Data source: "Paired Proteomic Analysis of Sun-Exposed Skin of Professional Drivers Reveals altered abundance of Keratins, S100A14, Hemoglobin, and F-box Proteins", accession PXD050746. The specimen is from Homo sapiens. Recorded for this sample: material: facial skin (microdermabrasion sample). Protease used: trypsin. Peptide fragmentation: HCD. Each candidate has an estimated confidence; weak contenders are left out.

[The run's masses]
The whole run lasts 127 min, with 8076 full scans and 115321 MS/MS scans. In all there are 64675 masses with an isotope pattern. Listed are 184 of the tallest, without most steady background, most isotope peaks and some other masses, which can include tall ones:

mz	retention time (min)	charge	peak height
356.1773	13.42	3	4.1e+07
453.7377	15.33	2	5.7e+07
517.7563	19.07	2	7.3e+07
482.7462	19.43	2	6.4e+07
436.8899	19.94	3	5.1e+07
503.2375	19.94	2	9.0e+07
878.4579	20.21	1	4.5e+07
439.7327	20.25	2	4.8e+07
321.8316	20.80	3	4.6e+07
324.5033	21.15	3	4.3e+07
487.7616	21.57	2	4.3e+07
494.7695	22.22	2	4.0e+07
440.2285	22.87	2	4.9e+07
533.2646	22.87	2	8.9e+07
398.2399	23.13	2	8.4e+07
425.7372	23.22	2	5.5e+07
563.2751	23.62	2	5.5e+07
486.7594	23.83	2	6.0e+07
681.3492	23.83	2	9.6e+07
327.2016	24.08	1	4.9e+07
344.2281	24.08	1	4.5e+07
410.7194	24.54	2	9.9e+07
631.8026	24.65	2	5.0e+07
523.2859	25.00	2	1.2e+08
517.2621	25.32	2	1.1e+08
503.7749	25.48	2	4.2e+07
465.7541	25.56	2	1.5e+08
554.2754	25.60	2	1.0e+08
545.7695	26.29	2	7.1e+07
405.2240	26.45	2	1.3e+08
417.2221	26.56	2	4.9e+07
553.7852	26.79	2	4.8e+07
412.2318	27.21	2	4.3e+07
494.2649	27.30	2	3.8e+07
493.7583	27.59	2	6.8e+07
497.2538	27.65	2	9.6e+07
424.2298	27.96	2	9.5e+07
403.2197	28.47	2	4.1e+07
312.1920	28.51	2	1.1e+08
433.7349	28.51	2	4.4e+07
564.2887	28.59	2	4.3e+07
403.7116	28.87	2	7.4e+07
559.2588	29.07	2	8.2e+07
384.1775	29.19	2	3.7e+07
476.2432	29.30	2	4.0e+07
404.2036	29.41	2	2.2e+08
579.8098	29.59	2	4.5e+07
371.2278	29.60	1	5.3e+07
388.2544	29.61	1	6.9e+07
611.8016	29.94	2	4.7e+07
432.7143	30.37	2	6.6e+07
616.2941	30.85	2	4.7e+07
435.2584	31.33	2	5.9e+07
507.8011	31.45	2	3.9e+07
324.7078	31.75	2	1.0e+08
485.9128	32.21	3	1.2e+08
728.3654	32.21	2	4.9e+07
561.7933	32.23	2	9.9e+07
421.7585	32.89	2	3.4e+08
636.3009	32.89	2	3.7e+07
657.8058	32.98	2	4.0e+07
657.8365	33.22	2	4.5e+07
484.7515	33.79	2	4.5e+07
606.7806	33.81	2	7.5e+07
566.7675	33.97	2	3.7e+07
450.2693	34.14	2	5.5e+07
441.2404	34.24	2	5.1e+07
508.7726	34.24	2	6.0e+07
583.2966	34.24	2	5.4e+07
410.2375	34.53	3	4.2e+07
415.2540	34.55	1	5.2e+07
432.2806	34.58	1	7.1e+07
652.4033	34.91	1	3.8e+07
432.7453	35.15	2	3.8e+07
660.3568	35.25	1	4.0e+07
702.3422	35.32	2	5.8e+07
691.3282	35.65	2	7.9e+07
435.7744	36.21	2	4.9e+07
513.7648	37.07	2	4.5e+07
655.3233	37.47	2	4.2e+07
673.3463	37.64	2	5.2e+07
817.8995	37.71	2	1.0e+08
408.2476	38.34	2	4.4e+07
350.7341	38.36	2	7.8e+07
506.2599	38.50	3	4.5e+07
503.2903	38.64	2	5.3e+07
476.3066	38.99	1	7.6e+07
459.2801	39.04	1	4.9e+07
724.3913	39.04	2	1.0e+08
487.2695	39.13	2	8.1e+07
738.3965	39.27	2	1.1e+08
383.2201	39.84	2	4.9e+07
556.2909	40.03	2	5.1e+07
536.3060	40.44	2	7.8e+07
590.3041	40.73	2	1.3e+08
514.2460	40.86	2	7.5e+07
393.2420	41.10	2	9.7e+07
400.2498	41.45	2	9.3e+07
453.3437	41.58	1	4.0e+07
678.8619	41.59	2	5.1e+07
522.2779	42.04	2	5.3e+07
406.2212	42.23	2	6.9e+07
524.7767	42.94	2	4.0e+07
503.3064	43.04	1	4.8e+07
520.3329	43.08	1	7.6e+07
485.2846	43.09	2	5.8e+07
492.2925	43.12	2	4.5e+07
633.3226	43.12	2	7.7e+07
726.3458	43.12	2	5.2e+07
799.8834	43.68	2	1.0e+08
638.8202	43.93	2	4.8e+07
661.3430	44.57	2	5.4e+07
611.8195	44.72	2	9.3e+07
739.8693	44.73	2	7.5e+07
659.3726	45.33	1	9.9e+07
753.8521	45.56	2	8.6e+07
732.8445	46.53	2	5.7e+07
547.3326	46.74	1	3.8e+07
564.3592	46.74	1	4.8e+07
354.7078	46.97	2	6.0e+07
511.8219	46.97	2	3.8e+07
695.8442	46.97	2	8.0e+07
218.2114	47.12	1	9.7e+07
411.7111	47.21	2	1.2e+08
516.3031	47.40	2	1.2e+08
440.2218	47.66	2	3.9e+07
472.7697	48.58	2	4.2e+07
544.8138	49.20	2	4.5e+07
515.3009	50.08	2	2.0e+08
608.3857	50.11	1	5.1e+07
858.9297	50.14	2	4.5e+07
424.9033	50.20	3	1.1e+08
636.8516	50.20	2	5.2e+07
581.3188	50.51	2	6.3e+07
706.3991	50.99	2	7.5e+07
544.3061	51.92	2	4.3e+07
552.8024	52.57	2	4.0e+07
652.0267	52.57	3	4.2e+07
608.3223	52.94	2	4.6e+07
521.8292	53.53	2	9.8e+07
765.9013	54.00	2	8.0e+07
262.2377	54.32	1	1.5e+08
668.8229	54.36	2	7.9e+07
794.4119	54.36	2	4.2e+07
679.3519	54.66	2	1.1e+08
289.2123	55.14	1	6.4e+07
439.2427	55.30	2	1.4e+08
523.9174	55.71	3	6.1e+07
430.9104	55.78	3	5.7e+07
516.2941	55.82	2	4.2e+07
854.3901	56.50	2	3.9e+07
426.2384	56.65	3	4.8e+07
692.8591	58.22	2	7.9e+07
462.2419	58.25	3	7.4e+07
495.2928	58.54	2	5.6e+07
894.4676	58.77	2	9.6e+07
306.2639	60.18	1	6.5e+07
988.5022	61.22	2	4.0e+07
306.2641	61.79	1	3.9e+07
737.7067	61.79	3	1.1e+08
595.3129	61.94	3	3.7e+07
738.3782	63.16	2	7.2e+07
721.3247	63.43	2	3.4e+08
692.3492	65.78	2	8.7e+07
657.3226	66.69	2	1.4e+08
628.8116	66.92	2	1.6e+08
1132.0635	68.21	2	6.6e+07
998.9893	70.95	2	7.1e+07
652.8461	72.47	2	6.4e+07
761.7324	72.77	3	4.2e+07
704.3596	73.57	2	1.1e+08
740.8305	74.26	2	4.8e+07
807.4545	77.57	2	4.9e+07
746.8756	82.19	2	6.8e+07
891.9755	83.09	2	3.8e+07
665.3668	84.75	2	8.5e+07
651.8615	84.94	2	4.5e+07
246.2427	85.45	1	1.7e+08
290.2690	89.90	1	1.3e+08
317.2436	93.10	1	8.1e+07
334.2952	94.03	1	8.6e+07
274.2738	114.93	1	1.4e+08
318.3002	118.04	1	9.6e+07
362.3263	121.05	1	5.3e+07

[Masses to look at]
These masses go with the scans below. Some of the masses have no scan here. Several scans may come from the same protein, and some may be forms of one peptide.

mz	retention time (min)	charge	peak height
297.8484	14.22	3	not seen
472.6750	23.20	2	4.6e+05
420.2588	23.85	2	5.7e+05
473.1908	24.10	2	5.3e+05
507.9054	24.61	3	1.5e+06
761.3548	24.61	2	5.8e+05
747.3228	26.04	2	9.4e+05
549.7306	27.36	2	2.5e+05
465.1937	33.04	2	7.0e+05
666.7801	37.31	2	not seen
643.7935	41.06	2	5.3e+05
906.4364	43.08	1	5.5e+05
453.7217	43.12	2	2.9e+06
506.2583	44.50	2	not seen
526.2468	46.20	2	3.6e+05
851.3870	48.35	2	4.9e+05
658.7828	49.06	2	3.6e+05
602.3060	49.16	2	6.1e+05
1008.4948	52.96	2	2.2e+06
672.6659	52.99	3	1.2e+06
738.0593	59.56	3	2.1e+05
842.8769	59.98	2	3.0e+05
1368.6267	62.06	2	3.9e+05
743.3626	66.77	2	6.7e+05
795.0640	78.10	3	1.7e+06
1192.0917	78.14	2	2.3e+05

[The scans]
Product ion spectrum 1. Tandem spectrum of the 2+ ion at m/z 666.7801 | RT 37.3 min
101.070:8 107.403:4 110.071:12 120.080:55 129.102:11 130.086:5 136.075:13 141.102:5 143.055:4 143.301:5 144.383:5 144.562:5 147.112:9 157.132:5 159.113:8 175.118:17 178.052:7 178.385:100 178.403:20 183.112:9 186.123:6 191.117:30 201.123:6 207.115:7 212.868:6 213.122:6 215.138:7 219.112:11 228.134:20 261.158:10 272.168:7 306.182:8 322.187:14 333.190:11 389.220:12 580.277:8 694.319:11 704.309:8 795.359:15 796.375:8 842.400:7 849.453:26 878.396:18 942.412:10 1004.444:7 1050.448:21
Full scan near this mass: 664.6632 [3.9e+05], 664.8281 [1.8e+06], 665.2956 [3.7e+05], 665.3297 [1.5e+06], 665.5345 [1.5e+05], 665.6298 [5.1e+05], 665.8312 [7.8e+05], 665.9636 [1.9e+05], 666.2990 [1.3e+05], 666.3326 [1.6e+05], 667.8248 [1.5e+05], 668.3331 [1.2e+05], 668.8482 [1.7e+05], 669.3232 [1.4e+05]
Interpreted peaks:
m/z 120.080: immonium F
m/z 175.118: y1
m/z 191.117: a2
m/z 219.112: b2
m/z 322.187: y2
m/z 580.277: y4
m/z 694.319: y5
m/z 795.359: y6
m/z 878.396: y7-CH4SO
m/z 942.412: y7
m/z 1050.448: y9-CH4SO
Peptide call: AFGDM[Oxidation]TNEEFR (almost certain)
Source protein: Cathepsin L2 (CTSV, O60911)

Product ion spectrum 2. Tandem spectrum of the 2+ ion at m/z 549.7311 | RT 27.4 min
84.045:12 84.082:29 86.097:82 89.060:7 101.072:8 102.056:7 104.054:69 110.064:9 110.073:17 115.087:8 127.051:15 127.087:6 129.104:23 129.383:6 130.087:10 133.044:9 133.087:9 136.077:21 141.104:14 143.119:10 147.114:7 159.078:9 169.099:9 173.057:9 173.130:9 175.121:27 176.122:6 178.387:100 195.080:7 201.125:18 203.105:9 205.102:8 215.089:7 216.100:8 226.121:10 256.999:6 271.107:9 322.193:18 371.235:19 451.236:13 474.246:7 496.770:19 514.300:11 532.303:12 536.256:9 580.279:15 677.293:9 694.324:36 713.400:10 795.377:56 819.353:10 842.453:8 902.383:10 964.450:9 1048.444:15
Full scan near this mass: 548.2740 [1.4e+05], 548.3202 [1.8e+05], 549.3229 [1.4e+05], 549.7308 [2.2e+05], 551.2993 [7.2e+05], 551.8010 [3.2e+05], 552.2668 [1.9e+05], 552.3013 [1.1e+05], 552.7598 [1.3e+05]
Relative to scan 1, the neutral mass is about 234.10 Da lighter. Shared peaks include that scan's y1, y2, y4, y5 and y6.
Interpreted peaks:
m/z 84.045: immonium E-H2O
m/z 102.056: immonium E
m/z 104.054: immonium M
m/z 173.057: b2
m/z 175.121: y1
m/z 322.193: y2
m/z 451.236: y3
m/z 580.279: y4
m/z 677.293: y5-NH3
m/z 694.324: y5
m/z 795.377: y6
Peptide call: GDMTNEEFR (almost certain)
Source protein: Cathepsin L2 (CTSV, O60911)

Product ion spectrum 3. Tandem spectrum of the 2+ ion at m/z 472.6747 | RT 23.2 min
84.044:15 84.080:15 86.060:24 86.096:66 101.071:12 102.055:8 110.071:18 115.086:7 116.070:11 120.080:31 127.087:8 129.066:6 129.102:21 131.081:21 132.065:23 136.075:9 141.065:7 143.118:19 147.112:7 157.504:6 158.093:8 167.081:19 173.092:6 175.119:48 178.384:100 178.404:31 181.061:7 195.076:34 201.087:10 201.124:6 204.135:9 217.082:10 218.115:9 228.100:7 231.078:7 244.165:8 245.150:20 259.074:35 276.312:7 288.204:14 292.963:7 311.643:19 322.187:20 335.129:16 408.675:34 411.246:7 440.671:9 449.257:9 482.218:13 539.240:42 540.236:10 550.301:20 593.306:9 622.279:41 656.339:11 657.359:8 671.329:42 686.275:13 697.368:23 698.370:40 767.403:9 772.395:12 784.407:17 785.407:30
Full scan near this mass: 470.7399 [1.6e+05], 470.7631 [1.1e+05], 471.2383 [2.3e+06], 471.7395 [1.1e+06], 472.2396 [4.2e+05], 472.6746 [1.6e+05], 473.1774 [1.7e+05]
Interpreted peaks:
m/z 84.044: a1
m/z 101.071: immonium Q
m/z 120.080: immonium F
m/z 158.093: y1-NH3
m/z 175.119: y1
m/z 195.076: b2-CH4SO
m/z 231.078: a2
m/z 259.074: b2
m/z 322.187: y2
m/z 335.129: y5-NH3++
m/z 482.218: y3
m/z 539.240: y4
m/z 622.279: y5-CH4SO
m/z 686.275: y5
Peptide call: [Gln->pyro-Glu]-QM[Oxidation]M[Oxidation]GC[Carbamidomethyl]FR (almost certain)
Source protein: Cathepsin L2 (CTSV, O60911)

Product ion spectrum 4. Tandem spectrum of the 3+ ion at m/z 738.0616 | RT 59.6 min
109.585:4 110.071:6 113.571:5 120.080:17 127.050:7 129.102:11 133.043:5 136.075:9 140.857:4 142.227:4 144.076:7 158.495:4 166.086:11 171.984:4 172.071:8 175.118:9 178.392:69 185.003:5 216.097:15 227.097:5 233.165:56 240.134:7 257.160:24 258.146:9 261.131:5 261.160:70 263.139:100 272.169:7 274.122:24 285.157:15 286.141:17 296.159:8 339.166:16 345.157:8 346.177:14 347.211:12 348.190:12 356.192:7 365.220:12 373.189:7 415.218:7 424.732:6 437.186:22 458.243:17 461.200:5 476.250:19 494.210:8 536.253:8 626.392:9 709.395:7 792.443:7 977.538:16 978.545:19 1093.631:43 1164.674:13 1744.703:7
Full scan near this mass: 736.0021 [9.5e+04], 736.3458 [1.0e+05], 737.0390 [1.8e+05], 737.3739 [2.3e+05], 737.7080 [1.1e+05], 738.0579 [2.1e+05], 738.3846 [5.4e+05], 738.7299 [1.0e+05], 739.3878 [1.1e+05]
Interpreted peaks:
m/z 110.071: immonium H
m/z 133.043: immonium C(cam)
m/z 144.076: a1
m/z 172.071: b1
m/z 175.118: y1
m/z 257.160: a2
m/z 272.169: y2
m/z 285.157: b2
m/z 339.166: b3-NH3
m/z 345.157: internal ALC[Carbamidomethyl]
m/z 356.192: b3
m/z 458.243: internal LALC[Carbamidomethyl]
m/z 626.392: y6
m/z 792.443: y15++
m/z 1093.631: y10
m/z 1164.674: y11
Peptide call: [Carbamidomethyl]-NLALC[Carbamidomethyl]PANHAPLQEAAVIPR (less likely)
Source protein: Junction plakoglobin (JUP, P14923), if the peptide is right

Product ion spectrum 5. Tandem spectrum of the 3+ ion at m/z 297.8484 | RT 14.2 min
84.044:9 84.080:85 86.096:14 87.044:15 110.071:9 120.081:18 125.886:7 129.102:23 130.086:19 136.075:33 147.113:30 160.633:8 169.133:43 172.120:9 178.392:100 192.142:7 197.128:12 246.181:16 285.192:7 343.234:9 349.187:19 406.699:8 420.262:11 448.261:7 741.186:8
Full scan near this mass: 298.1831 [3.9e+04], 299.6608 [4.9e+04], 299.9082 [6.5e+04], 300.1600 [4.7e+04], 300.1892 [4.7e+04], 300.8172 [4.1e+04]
Interpreted peaks:
m/z 84.080: immonium K-NH3
m/z 129.102: y1-H2O
m/z 130.086: y1-NH3
m/z 136.075: immonium Y
m/z 147.113: y1
m/z 172.120: y3++
m/z 246.181: y2
m/z 343.234: y3
m/z 349.187: b3
Peptide call: KGYVTPVK (almost certain)
Source protein: Cathepsin L2 (CTSV, O60911) (or a close relative)

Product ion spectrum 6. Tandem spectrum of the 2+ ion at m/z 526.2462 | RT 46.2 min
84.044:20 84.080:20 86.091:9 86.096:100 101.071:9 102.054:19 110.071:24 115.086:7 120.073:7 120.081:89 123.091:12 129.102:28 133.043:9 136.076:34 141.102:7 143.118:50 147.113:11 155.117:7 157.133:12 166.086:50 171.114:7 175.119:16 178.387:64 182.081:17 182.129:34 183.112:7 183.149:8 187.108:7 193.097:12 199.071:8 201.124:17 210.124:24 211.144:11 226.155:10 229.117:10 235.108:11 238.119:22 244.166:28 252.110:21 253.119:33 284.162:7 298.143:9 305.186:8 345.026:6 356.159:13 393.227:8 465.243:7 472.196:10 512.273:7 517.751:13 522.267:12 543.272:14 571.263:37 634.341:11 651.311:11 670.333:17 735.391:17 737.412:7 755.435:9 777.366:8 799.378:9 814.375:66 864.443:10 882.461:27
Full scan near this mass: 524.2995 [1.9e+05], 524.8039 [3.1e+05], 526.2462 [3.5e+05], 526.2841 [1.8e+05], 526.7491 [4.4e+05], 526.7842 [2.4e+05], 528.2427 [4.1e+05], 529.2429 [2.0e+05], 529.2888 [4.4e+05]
Interpreted peaks:
m/z 84.044: immonium E-H2O
m/z 102.054: immonium E
m/z 110.071: immonium H
m/z 120.081: immonium F
m/z 136.076: immonium Y
m/z 166.086: y1
m/z 235.108: y2-H2O
m/z 252.110: b2
m/z 253.119: y2
m/z 472.196: b4
m/z 543.272: a5
m/z 571.263: b5
m/z 670.333: b6
m/z 799.378: b7
Peptide call: HNYGVVESF (almost certain)
Source protein: HLA class II histocompatibility antigen, DRB1 beta chain (HLA-DRB1, P01911)

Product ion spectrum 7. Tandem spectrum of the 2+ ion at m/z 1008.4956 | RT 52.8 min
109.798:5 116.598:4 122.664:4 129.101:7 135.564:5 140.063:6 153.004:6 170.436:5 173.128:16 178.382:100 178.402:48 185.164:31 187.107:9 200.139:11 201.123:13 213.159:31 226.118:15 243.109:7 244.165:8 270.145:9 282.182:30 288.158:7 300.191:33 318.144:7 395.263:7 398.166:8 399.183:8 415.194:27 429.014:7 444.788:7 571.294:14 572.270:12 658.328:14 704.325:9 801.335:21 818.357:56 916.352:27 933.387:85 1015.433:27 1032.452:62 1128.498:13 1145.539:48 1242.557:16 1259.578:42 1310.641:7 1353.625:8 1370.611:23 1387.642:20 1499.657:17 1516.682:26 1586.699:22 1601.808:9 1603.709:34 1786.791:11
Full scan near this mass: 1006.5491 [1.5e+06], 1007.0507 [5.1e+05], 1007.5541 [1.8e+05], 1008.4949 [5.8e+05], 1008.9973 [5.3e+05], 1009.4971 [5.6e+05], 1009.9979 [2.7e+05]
Interpreted peaks:
m/z 173.128: internal SL-CO
m/z 185.164: a2
m/z 187.107: internal VS
m/z 201.123: internal SL
m/z 213.159: b2
m/z 226.118: internal PQ
m/z 243.109: internal QN
m/z 270.145: internal SLS-H2O
m/z 282.182: b3-H2O
m/z 288.158: internal SLS
m/z 300.191: b3
m/z 318.144: y3
m/z 395.263: b4-H2O
m/z 398.166: y4-NH3
m/z 415.194: y4
m/z 571.294: y5
m/z 658.328: y6
m/z 801.335: y7-NH3
m/z 818.357: y7
m/z 916.352: y8-NH3
m/z 933.387: y8
m/z 1015.433: y9-NH3
m/z 1032.452: y9
m/z 1128.498: y10-NH3
m/z 1145.539: y10
m/z 1242.557: y11-NH3
m/z 1259.578: y11
m/z 1370.611: y12-NH3
m/z 1387.642: y12
m/z 1499.657: y13-NH3
m/z 1516.682: y13
m/z 1586.699: y14-NH3
m/z 1601.808: b14
m/z 1603.709: y14
m/z 1786.791: y16-NH3
Peptide call: LVSLSEQNLVDC[Carbamidomethyl]SRPQGN (almost certain)
Source protein: Cathepsin L2 (CTSV, O60911)

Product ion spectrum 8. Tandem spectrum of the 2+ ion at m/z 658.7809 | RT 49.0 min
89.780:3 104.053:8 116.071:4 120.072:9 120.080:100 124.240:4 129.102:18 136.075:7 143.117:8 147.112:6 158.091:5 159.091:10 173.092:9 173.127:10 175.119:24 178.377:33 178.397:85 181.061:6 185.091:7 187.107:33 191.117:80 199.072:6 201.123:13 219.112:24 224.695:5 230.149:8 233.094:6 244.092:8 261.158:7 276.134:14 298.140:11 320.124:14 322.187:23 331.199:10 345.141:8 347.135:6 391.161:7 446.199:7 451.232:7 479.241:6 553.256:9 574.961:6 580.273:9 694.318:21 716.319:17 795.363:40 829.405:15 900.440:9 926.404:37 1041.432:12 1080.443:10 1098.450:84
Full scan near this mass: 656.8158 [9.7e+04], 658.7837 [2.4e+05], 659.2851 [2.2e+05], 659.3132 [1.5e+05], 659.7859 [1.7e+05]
Compared with scan 1, the neutral mass is about 16.00 Da lighter. Recurring here: that scan's b2, y1, y2, y4, y5 and y6. Moved by the same mass: scan 1's y7 to 926.404.
Interpreted peaks:
m/z 104.053: immonium M
m/z 120.080: immonium F
m/z 158.091: y1-NH3
m/z 175.119: y1
m/z 191.117: a2
m/z 219.112: b2
m/z 233.094: internal MT
m/z 244.092: internal NE
m/z 276.134: b3
m/z 320.124: internal FGD
m/z 322.187: y2
m/z 345.141: internal TNE
m/z 391.161: b4
m/z 451.232: y3
m/z 580.273: y4
m/z 694.318: y5
m/z 795.363: y6
m/z 926.404: y7
m/z 1041.432: y8
m/z 1080.443: y9-H2O
m/z 1098.450: y9
Peptide call: AFGDMTNEEFR (almost certain)
Source protein: Cathepsin L2 (CTSV, O60911)

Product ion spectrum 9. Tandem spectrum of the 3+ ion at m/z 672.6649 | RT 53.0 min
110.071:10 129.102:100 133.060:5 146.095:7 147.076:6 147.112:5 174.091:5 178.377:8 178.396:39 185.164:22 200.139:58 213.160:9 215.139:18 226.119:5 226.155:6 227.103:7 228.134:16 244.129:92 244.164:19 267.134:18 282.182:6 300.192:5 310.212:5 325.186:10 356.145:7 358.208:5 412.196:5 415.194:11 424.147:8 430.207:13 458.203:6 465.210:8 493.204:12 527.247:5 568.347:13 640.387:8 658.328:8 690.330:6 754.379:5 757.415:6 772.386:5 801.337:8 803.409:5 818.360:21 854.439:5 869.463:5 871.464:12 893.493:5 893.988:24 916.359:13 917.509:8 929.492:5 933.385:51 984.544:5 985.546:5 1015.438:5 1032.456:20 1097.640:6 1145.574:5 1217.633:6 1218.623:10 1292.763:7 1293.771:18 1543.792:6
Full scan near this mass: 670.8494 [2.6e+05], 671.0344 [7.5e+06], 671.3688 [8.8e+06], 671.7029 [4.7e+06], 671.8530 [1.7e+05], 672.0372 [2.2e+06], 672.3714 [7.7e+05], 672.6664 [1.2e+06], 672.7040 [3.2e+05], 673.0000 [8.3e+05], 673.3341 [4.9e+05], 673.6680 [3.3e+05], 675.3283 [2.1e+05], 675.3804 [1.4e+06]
Same neutral mass as scan 7, at another charge and at about the same time. The peaks in common include that scan's b2, b3, y4, y6, y7, y8 and y9.
Interpreted peaks:
m/z 133.060: y1
m/z 185.164: a2
m/z 213.160: b2
m/z 282.182: b3-H2O
m/z 300.192: b3
m/z 415.194: y4
m/z 658.328: y6
m/z 757.415: b7
m/z 801.337: y7-NH3
m/z 818.360: y7
m/z 871.464: b8
m/z 916.359: y8-NH3
m/z 933.385: y8
m/z 984.544: b9
m/z 985.546: b9 13C
m/z 1015.438: y9-NH3
m/z 1032.456: y9
Peptide call: LVSLSEQNLVDC[Carbamidomethyl]SRPQGN (almost certain)
Source protein: Cathepsin L2 (CTSV, O60911)

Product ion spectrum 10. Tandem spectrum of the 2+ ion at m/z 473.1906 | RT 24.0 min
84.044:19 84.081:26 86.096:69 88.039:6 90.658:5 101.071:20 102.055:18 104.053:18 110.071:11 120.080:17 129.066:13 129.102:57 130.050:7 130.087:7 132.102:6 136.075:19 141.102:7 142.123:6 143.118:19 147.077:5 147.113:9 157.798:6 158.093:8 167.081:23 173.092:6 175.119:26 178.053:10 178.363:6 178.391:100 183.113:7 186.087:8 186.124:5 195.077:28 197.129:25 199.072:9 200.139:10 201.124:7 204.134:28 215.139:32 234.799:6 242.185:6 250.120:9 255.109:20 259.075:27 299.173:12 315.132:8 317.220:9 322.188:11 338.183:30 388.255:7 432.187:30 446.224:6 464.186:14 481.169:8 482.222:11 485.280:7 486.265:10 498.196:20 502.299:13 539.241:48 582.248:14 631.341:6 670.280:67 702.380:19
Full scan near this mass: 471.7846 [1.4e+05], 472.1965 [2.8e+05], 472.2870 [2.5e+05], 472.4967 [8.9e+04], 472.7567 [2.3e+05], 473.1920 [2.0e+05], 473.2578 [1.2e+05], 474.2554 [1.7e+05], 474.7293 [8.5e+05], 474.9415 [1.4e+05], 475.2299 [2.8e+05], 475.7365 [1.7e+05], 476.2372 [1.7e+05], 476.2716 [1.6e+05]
Relative to scan 3, the neutral mass is about 1.03 Da heavier. Recurring here: scan 3's y1, y2, y3 and y4.
Interpreted peaks:
m/z 84.044: immonium Q-NH3
m/z 101.071: a1
m/z 104.053: immonium M
m/z 120.080: immonium F
m/z 158.093: y1-NH3
m/z 175.119: y1
m/z 259.075: b2-NH3
m/z 322.188: y2
m/z 464.186: p-H2O++
m/z 482.222: y3
m/z 539.241: y4
m/z 670.280: y5
Peptide call: QM[Oxidation]MGC[Carbamidomethyl]FR (almost certain)
Source protein: Cathepsin L2 (CTSV, O60911)

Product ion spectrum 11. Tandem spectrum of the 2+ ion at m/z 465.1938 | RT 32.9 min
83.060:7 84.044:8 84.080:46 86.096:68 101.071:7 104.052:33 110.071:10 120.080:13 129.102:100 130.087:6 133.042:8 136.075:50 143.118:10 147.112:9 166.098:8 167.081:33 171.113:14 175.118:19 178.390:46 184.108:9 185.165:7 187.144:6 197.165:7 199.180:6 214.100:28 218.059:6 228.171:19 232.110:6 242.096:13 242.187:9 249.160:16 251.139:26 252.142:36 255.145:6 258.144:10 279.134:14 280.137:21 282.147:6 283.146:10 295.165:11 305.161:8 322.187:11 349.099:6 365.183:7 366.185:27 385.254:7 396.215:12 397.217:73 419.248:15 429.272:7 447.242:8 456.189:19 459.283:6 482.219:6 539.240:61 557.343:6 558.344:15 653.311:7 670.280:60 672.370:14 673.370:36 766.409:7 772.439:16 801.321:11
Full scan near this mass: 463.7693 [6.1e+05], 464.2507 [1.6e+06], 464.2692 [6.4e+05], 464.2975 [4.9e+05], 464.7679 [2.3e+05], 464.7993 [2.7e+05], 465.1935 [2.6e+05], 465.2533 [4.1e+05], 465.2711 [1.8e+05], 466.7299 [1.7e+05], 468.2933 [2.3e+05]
Against scan 10, this peptide measures about 15.99 Da lighter. Recurring here: scan 10's y1, y2, y3, y4 and y5.
Interpreted peaks:
m/z 84.044: immonium Q-NH3
m/z 101.071: a1
m/z 104.052: immonium M
m/z 120.080: immonium F
m/z 133.042: immonium C(cam)
m/z 175.118: y1
m/z 232.110: a2
m/z 242.096: b2-H2O
m/z 305.161: y2-NH3
m/z 322.187: y2
m/z 349.099: internal MGC[Carbamidomethyl]
m/z 456.189: p-H2O++
m/z 482.219: y3
m/z 539.240: y4
m/z 670.280: y5
m/z 801.321: y6
Peptide call: QMMGC[Carbamidomethyl]FR (almost certain)
Source protein: Cathepsin L2 (CTSV, O60911)

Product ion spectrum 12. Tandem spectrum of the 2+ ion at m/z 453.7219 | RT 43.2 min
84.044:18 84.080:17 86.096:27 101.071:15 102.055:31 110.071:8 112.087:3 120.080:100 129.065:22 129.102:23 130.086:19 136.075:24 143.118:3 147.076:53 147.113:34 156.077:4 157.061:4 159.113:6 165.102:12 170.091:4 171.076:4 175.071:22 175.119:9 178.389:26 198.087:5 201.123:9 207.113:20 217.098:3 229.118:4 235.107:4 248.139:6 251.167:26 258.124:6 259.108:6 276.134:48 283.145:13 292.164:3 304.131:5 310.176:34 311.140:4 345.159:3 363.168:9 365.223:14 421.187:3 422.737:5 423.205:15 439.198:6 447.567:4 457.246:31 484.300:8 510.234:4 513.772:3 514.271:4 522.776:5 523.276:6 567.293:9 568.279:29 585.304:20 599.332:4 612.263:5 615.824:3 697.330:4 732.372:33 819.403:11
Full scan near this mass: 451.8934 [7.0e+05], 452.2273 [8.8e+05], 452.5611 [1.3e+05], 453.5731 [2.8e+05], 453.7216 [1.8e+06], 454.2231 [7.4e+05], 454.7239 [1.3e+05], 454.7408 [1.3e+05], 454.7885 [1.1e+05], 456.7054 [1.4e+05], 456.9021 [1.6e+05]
Interpreted peaks:
m/z 84.044: immonium Q-NH3
m/z 84.080: immonium K-NH3
m/z 101.071: immonium Q
m/z 120.080: immonium F
m/z 129.102: y1-H2O
m/z 130.086: y1-NH3
m/z 136.075: immonium Y
m/z 147.076: a2
m/z 147.113: y1
m/z 157.061: b2-H2O
m/z 175.071: b2
m/z 207.113: internal SF-CO
m/z 217.098: internal SF-H2O
m/z 235.107: internal SF
m/z 248.139: internal FQ-CO
m/z 276.134: internal FQ
m/z 283.145: internal FY-CO
m/z 292.164: y2-H2O
m/z 304.131: b3-H2O
m/z 310.176: y2
m/z 311.140: internal FY
m/z 345.159: internal SFQ-H2O
m/z 363.168: internal SFQ
m/z 423.205: internal FQF
m/z 439.198: internal QFY
m/z 457.246: y3
m/z 510.234: internal SFQF
m/z 567.293: y4-H2O
m/z 568.279: y4-NH3
m/z 585.304: y4
m/z 732.372: y5
m/z 819.403: y6
Peptide call: SSFQFYK (almost certain)
Source protein: Cathepsin L2 (CTSV, O60911)

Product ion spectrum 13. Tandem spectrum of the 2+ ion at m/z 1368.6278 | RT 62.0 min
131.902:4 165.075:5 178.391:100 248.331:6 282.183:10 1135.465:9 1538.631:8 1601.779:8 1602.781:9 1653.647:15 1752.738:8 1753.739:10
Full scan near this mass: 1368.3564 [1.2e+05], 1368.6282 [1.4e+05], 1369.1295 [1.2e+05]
Relative to scan 7, this peptide measures about 720.26 Da heavier. Shared peaks include that scan's b14. Moved by the same mass: that scan's y4 to 1135.465 (y11 here), y7 to 1538.631 (y14 here), y8 to 1653.647 (y15 here), y9 to 1752.738 (y16 here).
Interpreted peaks:
m/z 282.183: b3-H2O
m/z 1135.465: y11
m/z 1538.631: y14
m/z 1601.779: b14
m/z 1602.781: b14 13C
m/z 1653.647: y15
m/z 1752.738: y16
m/z 1753.739: y16 13C
Peptide call: LVSLSEQNLVDC[Carbamidomethyl]SRPQGNQGC[Carbamidomethyl]NGGF (about even)
Source protein: Cathepsin L2 (CTSV, O60911), if the peptide is right

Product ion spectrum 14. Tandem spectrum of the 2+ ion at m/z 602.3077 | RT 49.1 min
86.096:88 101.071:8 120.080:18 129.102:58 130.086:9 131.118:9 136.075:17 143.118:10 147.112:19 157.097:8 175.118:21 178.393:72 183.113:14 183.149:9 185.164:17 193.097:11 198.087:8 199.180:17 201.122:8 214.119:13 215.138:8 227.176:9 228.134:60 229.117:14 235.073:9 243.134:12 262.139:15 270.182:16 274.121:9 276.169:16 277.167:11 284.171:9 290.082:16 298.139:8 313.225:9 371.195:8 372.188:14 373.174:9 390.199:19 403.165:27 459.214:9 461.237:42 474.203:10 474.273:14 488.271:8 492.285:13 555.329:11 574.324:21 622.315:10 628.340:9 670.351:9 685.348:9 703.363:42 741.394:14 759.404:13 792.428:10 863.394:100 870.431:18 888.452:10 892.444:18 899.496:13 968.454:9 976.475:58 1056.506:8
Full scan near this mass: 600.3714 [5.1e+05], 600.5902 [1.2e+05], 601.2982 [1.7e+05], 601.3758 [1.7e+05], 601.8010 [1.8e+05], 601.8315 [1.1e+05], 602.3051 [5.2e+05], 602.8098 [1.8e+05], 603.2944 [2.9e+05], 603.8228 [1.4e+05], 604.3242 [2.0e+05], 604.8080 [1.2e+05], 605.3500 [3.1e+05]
Interpreted peaks:
m/z 86.096: immonium L/I
m/z 101.071: a2
m/z 129.102: y1-H2O
m/z 130.086: y1-NH3
m/z 147.112: y1
m/z 157.097: internal GV
m/z 215.138: internal EL-CO
m/z 228.134: b3
m/z 243.134: internal EL
m/z 262.139: y2
m/z 270.182: internal GVL
m/z 274.121: internal LC[Carbamidomethyl]
m/z 290.082: internal C[Carbamidomethyl]E
m/z 372.188: y3-H2O
m/z 373.174: y3-NH3
m/z 390.199: y3
m/z 403.165: internal LC[Carbamidomethyl]E
m/z 461.237: y4
m/z 474.203: internal C[Carbamidomethyl]ELA
m/z 574.324: y5
m/z 685.348: y6-H2O
m/z 703.363: y6
m/z 863.394: y7
m/z 976.475: y8
Peptide call: AGVLC[Carbamidomethyl]ELAQDK (almost certain)
Source protein: Junction plakoglobin (JUP, P14923) (or a close relative)

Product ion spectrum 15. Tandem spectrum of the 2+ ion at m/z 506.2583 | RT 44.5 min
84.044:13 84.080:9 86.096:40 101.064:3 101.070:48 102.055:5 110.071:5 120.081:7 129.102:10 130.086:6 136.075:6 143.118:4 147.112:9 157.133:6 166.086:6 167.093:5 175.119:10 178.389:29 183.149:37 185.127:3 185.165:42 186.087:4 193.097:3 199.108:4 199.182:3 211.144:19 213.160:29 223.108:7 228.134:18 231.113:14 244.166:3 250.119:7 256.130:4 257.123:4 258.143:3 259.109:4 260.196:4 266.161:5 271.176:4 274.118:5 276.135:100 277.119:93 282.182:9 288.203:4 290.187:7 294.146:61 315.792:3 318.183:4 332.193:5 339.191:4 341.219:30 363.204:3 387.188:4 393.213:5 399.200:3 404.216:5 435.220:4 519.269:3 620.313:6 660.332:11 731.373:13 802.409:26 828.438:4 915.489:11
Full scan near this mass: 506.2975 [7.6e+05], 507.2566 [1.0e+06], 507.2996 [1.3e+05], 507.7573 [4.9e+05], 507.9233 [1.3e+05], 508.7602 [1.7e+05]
Interpreted peaks: -
Peptide call: no reliable match

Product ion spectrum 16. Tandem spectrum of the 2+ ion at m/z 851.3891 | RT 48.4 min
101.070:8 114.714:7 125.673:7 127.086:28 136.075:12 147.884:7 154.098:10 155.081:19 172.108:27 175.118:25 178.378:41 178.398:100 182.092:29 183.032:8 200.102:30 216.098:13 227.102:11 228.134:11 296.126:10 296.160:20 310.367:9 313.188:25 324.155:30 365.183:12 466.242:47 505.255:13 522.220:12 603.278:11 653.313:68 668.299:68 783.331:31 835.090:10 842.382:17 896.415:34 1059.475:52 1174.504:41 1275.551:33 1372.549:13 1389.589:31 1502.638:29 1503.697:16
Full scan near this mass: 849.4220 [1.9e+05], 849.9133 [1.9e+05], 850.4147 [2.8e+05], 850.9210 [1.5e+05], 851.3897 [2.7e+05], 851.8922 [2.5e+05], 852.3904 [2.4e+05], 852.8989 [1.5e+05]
Interpreted peaks:
m/z 101.070: a1
m/z 136.075: immonium Y
m/z 172.108: a2
m/z 175.118: y1
m/z 182.092: b2-H2O
m/z 200.102: b2
m/z 216.098: internal NT
m/z 228.134: internal LN
m/z 296.160: b3-NH3
m/z 313.188: b3
m/z 466.242: y3
m/z 668.299: y5
m/z 783.331: y6
m/z 842.382: p-H2O++
m/z 896.415: y7
m/z 1059.475: y8
m/z 1174.504: y9
m/z 1275.551: y10
m/z 1372.549: y11-NH3
m/z 1389.589: y11
Peptide call: QALNTDYLDSDYQR (almost certain)
Source protein: Endonuclease domain-containing 1 protein (ENDOD1, O94919)

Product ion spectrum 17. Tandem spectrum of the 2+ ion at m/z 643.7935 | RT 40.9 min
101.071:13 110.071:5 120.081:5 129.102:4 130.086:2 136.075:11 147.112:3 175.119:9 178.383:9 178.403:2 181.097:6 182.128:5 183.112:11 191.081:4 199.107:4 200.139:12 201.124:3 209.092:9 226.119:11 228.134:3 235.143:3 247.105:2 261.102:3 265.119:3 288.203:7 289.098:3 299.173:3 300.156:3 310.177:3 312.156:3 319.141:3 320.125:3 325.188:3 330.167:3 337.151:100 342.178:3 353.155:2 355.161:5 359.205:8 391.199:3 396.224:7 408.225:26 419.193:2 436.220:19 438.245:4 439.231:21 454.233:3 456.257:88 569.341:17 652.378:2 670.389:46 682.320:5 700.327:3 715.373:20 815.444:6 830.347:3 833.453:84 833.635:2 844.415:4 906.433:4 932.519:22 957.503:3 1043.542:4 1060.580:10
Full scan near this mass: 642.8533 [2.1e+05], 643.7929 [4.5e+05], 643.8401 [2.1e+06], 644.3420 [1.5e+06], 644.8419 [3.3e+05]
Interpreted peaks:
m/z 101.071: immonium Q
m/z 110.071: immonium H
m/z 120.081: immonium F
m/z 129.102: y1-H2O
m/z 130.086: y1-NH3
m/z 136.075: immonium Y
m/z 147.112: y1
m/z 310.177: y2
m/z 439.231: y3-H2O
m/z 830.347: b8
m/z 906.433: y7
Peptide call: DAGHSSFQFYK (about even)
Source protein: Cathepsin L2 (CTSV, O60911), if the peptide is right

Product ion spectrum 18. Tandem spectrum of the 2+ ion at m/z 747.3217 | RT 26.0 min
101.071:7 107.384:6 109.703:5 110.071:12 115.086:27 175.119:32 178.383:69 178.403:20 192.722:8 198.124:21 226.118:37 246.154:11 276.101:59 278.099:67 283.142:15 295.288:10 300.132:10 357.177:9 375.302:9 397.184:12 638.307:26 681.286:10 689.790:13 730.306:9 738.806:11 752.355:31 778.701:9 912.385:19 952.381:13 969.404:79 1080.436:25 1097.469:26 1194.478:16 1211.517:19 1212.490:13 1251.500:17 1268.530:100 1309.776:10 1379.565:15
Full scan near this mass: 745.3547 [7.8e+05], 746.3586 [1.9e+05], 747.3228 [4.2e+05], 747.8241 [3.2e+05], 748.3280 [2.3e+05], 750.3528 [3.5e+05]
Interpreted peaks:
m/z 101.071: immonium Q
m/z 175.119: y1
m/z 198.124: a2
m/z 226.118: b2
m/z 246.154: y2
m/z 283.142: b3
m/z 300.132: internal QGN
m/z 397.184: b4
m/z 638.307: y6
m/z 738.806: p-NH3++
m/z 752.355: y7
m/z 912.385: y8
m/z 952.381: b10-H2O
m/z 969.404: y9
m/z 1080.436: y10-NH3
m/z 1097.469: y10
m/z 1194.478: y11-NH3
m/z 1211.517: y11
m/z 1251.500: y12-NH3
m/z 1268.530: y12
m/z 1379.565: y13-NH3
Peptide call: PQGNQGC[Carbamidomethyl]NGGFMAR (almost certain)
Source protein: Cathepsin L2 (CTSV, O60911)

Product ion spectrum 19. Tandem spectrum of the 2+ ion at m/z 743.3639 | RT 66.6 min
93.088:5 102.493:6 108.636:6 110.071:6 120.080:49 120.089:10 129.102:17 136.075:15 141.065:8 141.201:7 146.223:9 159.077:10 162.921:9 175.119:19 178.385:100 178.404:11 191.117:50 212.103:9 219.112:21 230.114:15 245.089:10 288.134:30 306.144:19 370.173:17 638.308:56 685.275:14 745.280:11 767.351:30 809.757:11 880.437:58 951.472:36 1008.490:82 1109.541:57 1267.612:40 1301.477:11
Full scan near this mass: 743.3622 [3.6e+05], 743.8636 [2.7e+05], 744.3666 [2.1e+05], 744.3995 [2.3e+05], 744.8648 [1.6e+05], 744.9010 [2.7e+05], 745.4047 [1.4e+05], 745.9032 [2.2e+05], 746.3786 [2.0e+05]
Interpreted peaks:
m/z 120.080: immonium F
m/z 141.065: internal SA-H2O
m/z 159.077: internal SA
m/z 175.119: y1
m/z 191.117: a2
m/z 212.103: internal ATG-H2O
m/z 219.112: b2
m/z 230.114: internal ATG
m/z 288.134: b3-H2O
m/z 306.144: b3
m/z 638.308: y5
m/z 767.351: y6
m/z 880.437: y7
m/z 951.472: y8
m/z 1008.490: y9
m/z 1109.541: y10
m/z 1267.612: y12
Peptide call: AFSATGALEGQMFR (almost certain)
Source protein: Cathepsin L2 (CTSV, O60911) (or a close relative)

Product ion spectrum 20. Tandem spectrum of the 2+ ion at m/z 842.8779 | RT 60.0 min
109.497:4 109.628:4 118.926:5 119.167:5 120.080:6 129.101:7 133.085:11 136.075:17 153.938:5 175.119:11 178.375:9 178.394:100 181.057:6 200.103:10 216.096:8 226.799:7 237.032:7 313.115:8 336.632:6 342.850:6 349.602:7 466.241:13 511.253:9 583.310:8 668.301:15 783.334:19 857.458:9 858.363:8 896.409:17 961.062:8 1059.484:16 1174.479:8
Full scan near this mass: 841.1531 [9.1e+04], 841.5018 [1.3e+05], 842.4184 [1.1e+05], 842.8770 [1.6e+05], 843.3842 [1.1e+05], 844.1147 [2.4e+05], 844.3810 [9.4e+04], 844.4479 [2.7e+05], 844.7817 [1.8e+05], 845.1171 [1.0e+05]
Relative to scan 16, this peptide measures about 17.02 Da lighter. Shared peaks include scan 16's y1, y3, y5, y6, y7 and y8.
Interpreted peaks:
m/z 136.075: immonium Y
m/z 175.119: y1
m/z 466.241: y3
m/z 511.253: b5
m/z 668.301: y5
m/z 783.334: y6
m/z 896.409: y7
m/z 1059.484: y8
Peptide call: [Gln->pyro-Glu]-QALNTDYLDSDYQR (almost certain)
Source protein: Endonuclease domain-containing 1 protein (ENDOD1, O94919)

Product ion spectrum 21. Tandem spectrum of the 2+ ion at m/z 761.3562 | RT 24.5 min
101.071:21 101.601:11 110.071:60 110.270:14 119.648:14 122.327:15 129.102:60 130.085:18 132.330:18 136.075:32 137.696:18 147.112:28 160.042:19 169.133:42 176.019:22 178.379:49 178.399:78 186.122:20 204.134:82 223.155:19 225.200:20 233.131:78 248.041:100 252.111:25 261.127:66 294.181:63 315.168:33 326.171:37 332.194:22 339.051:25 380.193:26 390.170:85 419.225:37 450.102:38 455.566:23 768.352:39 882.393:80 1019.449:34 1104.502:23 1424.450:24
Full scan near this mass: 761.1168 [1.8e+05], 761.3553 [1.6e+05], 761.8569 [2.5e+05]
Interpreted peaks:
m/z 101.071: immonium Q
m/z 110.071: immonium H
m/z 129.102: y1-H2O
m/z 130.085: y1-NH3
m/z 136.075: immonium Y
m/z 147.112: y1
m/z 186.122: y2-H2O
m/z 204.134: y2
m/z 233.131: a2
m/z 252.111: internal HN
m/z 261.127: b2
m/z 315.168: y3-NH3
m/z 326.171: b3-CH4SO
m/z 332.194: y3
m/z 380.193: internal ELH
m/z 390.170: b3
m/z 419.225: y4
m/z 768.352: y7
m/z 882.393: y8
m/z 1019.449: y9
Peptide call: M[Oxidation]IELHNGEYSQGK (almost certain)
Source protein: Cathepsin L2 (CTSV, O60911)

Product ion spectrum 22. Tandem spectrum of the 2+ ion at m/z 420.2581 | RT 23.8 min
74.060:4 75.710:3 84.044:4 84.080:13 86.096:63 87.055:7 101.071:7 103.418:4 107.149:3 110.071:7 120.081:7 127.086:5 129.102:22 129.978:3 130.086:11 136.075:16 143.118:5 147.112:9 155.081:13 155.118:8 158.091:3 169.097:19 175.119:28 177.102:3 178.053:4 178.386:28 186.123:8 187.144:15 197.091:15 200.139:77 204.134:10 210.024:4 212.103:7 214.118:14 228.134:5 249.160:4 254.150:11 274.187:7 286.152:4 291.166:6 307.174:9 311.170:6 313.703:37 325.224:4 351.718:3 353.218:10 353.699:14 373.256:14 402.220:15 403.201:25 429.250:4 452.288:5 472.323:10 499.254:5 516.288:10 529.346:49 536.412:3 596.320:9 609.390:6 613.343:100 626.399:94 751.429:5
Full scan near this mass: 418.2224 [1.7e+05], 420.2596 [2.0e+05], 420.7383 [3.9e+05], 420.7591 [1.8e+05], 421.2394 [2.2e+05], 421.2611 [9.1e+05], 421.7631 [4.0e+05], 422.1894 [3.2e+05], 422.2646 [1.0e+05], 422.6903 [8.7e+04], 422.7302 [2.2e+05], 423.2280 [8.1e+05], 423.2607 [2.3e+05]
Interpreted peaks:
m/z 87.055: immonium N
m/z 158.091: y1-NH3
m/z 175.119: y1
m/z 186.123: a2
m/z 197.091: b2-NH3
m/z 214.118: b2
m/z 254.150: internal PGV
m/z 274.187: y2
m/z 311.170: b3
m/z 313.703: y6++
m/z 353.218: internal PGVV
m/z 373.256: y3
m/z 452.288: internal PGVVV
m/z 472.323: y4
m/z 529.346: y5
m/z 626.399: y6
Peptide call: VNPGVVVR (almost certain)
Source protein: Bactericidal permeability-increasing protein (BPI, P17213)

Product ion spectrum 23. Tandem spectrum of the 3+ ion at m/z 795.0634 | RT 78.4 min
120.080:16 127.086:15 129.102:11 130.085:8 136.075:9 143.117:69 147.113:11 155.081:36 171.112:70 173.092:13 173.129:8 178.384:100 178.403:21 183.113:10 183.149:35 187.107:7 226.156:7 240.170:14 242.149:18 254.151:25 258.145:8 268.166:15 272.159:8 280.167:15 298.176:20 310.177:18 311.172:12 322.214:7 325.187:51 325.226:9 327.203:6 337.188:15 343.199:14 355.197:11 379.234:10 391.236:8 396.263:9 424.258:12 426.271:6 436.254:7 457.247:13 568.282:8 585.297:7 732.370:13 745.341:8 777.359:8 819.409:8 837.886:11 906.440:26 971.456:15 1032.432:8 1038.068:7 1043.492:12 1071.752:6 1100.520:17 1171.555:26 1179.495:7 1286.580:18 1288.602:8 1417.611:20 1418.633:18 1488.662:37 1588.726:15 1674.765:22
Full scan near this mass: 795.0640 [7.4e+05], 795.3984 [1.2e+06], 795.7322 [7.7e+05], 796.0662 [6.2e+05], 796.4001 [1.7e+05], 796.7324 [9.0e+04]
Compared with scan 12, this peptide measures about 1476.74 Da heavier. The peaks in common include that scan's y1, y2, y3, y4, y5 and y6.
Interpreted peaks:
m/z 120.080: immonium F
m/z 127.086: internal GP-CO
m/z 129.102: y1-H2O
m/z 130.085: y1-NH3
m/z 136.075: immonium Y
m/z 143.117: a2
m/z 147.113: y1
m/z 155.081: internal GP
m/z 171.112: b2
m/z 173.092: internal AT
m/z 187.107: internal SV
m/z 242.149: b3
m/z 254.151: internal VGP
m/z 258.145: internal TVG
m/z 268.166: internal GPI
m/z 272.159: internal VAT
m/z 280.167: internal PIS-H2O
m/z 298.176: internal PIS
m/z 310.177: y2
m/z 325.187: b4-H2O
m/z 343.199: b4
m/z 355.197: internal TVGP
m/z 424.258: b5-H2O
m/z 457.247: y3
m/z 568.282: y4-NH3
m/z 585.297: y4
m/z 732.370: y5
m/z 819.409: y6
m/z 837.886: y15++
m/z 906.440: y7
m/z 971.456: y18++
m/z 1043.492: y8
m/z 1100.520: y9
m/z 1171.555: y10
m/z 1286.580: y11
m/z 1417.611: y12
m/z 1488.662: y13
m/z 1674.765: y15
Peptide call: AVATVGPISVAMDAGHSSFQFYK (almost certain)
Source protein: Cathepsin L2 (CTSV, O60911)

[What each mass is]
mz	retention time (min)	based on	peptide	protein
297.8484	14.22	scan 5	KGYVTPVK	CTSV (or a close relative)
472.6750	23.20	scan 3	[Gln->pyro-Glu]-QM[Oxidation]M[Oxidation]GC[Carbamidomethyl]FR	CTSV
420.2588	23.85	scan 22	VNPGVVVR	BPI
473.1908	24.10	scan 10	QM[Oxidation]MGC[Carbamidomethyl]FR	CTSV
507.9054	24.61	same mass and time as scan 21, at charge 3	M[Oxidation]IELHNGEYSQGK	CTSV
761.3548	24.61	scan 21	M[Oxidation]IELHNGEYSQGK	CTSV
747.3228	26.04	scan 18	PQGNQGC[Carbamidomethyl]NGGFMAR	CTSV
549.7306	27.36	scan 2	GDMTNEEFR	CTSV
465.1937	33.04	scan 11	QMMGC[Carbamidomethyl]FR	CTSV
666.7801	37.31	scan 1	AFGDM[Oxidation]TNEEFR	CTSV
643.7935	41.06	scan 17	DAGHSSFQFYK (only a guess)	CTSV, if the peptide is right
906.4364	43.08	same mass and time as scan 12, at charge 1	SSFQFYK	CTSV
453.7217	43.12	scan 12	SSFQFYK	CTSV
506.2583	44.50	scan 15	unlabelled	-
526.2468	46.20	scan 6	HNYGVVESF	HLA-DRB1
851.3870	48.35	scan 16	QALNTDYLDSDYQR	ENDOD1
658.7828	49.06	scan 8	AFGDMTNEEFR	CTSV
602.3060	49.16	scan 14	AGVLC[Carbamidomethyl]ELAQDK	JUP (or a close relative)
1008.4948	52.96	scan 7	LVSLSEQNLVDC[Carbamidomethyl]SRPQGN	CTSV
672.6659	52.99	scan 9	LVSLSEQNLVDC[Carbamidomethyl]SRPQGN	CTSV
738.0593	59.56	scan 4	[Carbamidomethyl]-NLALC[Carbamidomethyl]PANHAPLQEAAVIPR (only a guess)	JUP, if the peptide is right
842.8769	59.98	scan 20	[Gln->pyro-Glu]-QALNTDYLDSDYQR	ENDOD1
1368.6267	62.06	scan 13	LVSLSEQNLVDC[Carbamidomethyl]SRPQGNQGC[Carbamidomethyl]NGGF (uncertain)	CTSV, if the peptide is right
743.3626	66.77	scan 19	AFSATGALEGQMFR	CTSV (or a close relative)
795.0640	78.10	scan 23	AVATVGPISVAMDAGHSSFQFYK	CTSV
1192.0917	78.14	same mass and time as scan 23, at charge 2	AVATVGPISVAMDAGHSSFQFYK	CTSV

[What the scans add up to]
- Scans 1, 2, 3, 5, 7, 8, 9, 10, 11, 12, 18, 19, 21 and 23: 10 peptides of Cathepsin L2 (CTSV, O60911). These scans cover residues 58-70, 79-96, 123-130, 140-153, 158-185 and 239-261 of its 334 residues. 2 of the peptides could also come from a close relative. Scans 13 and 17 may belong here too.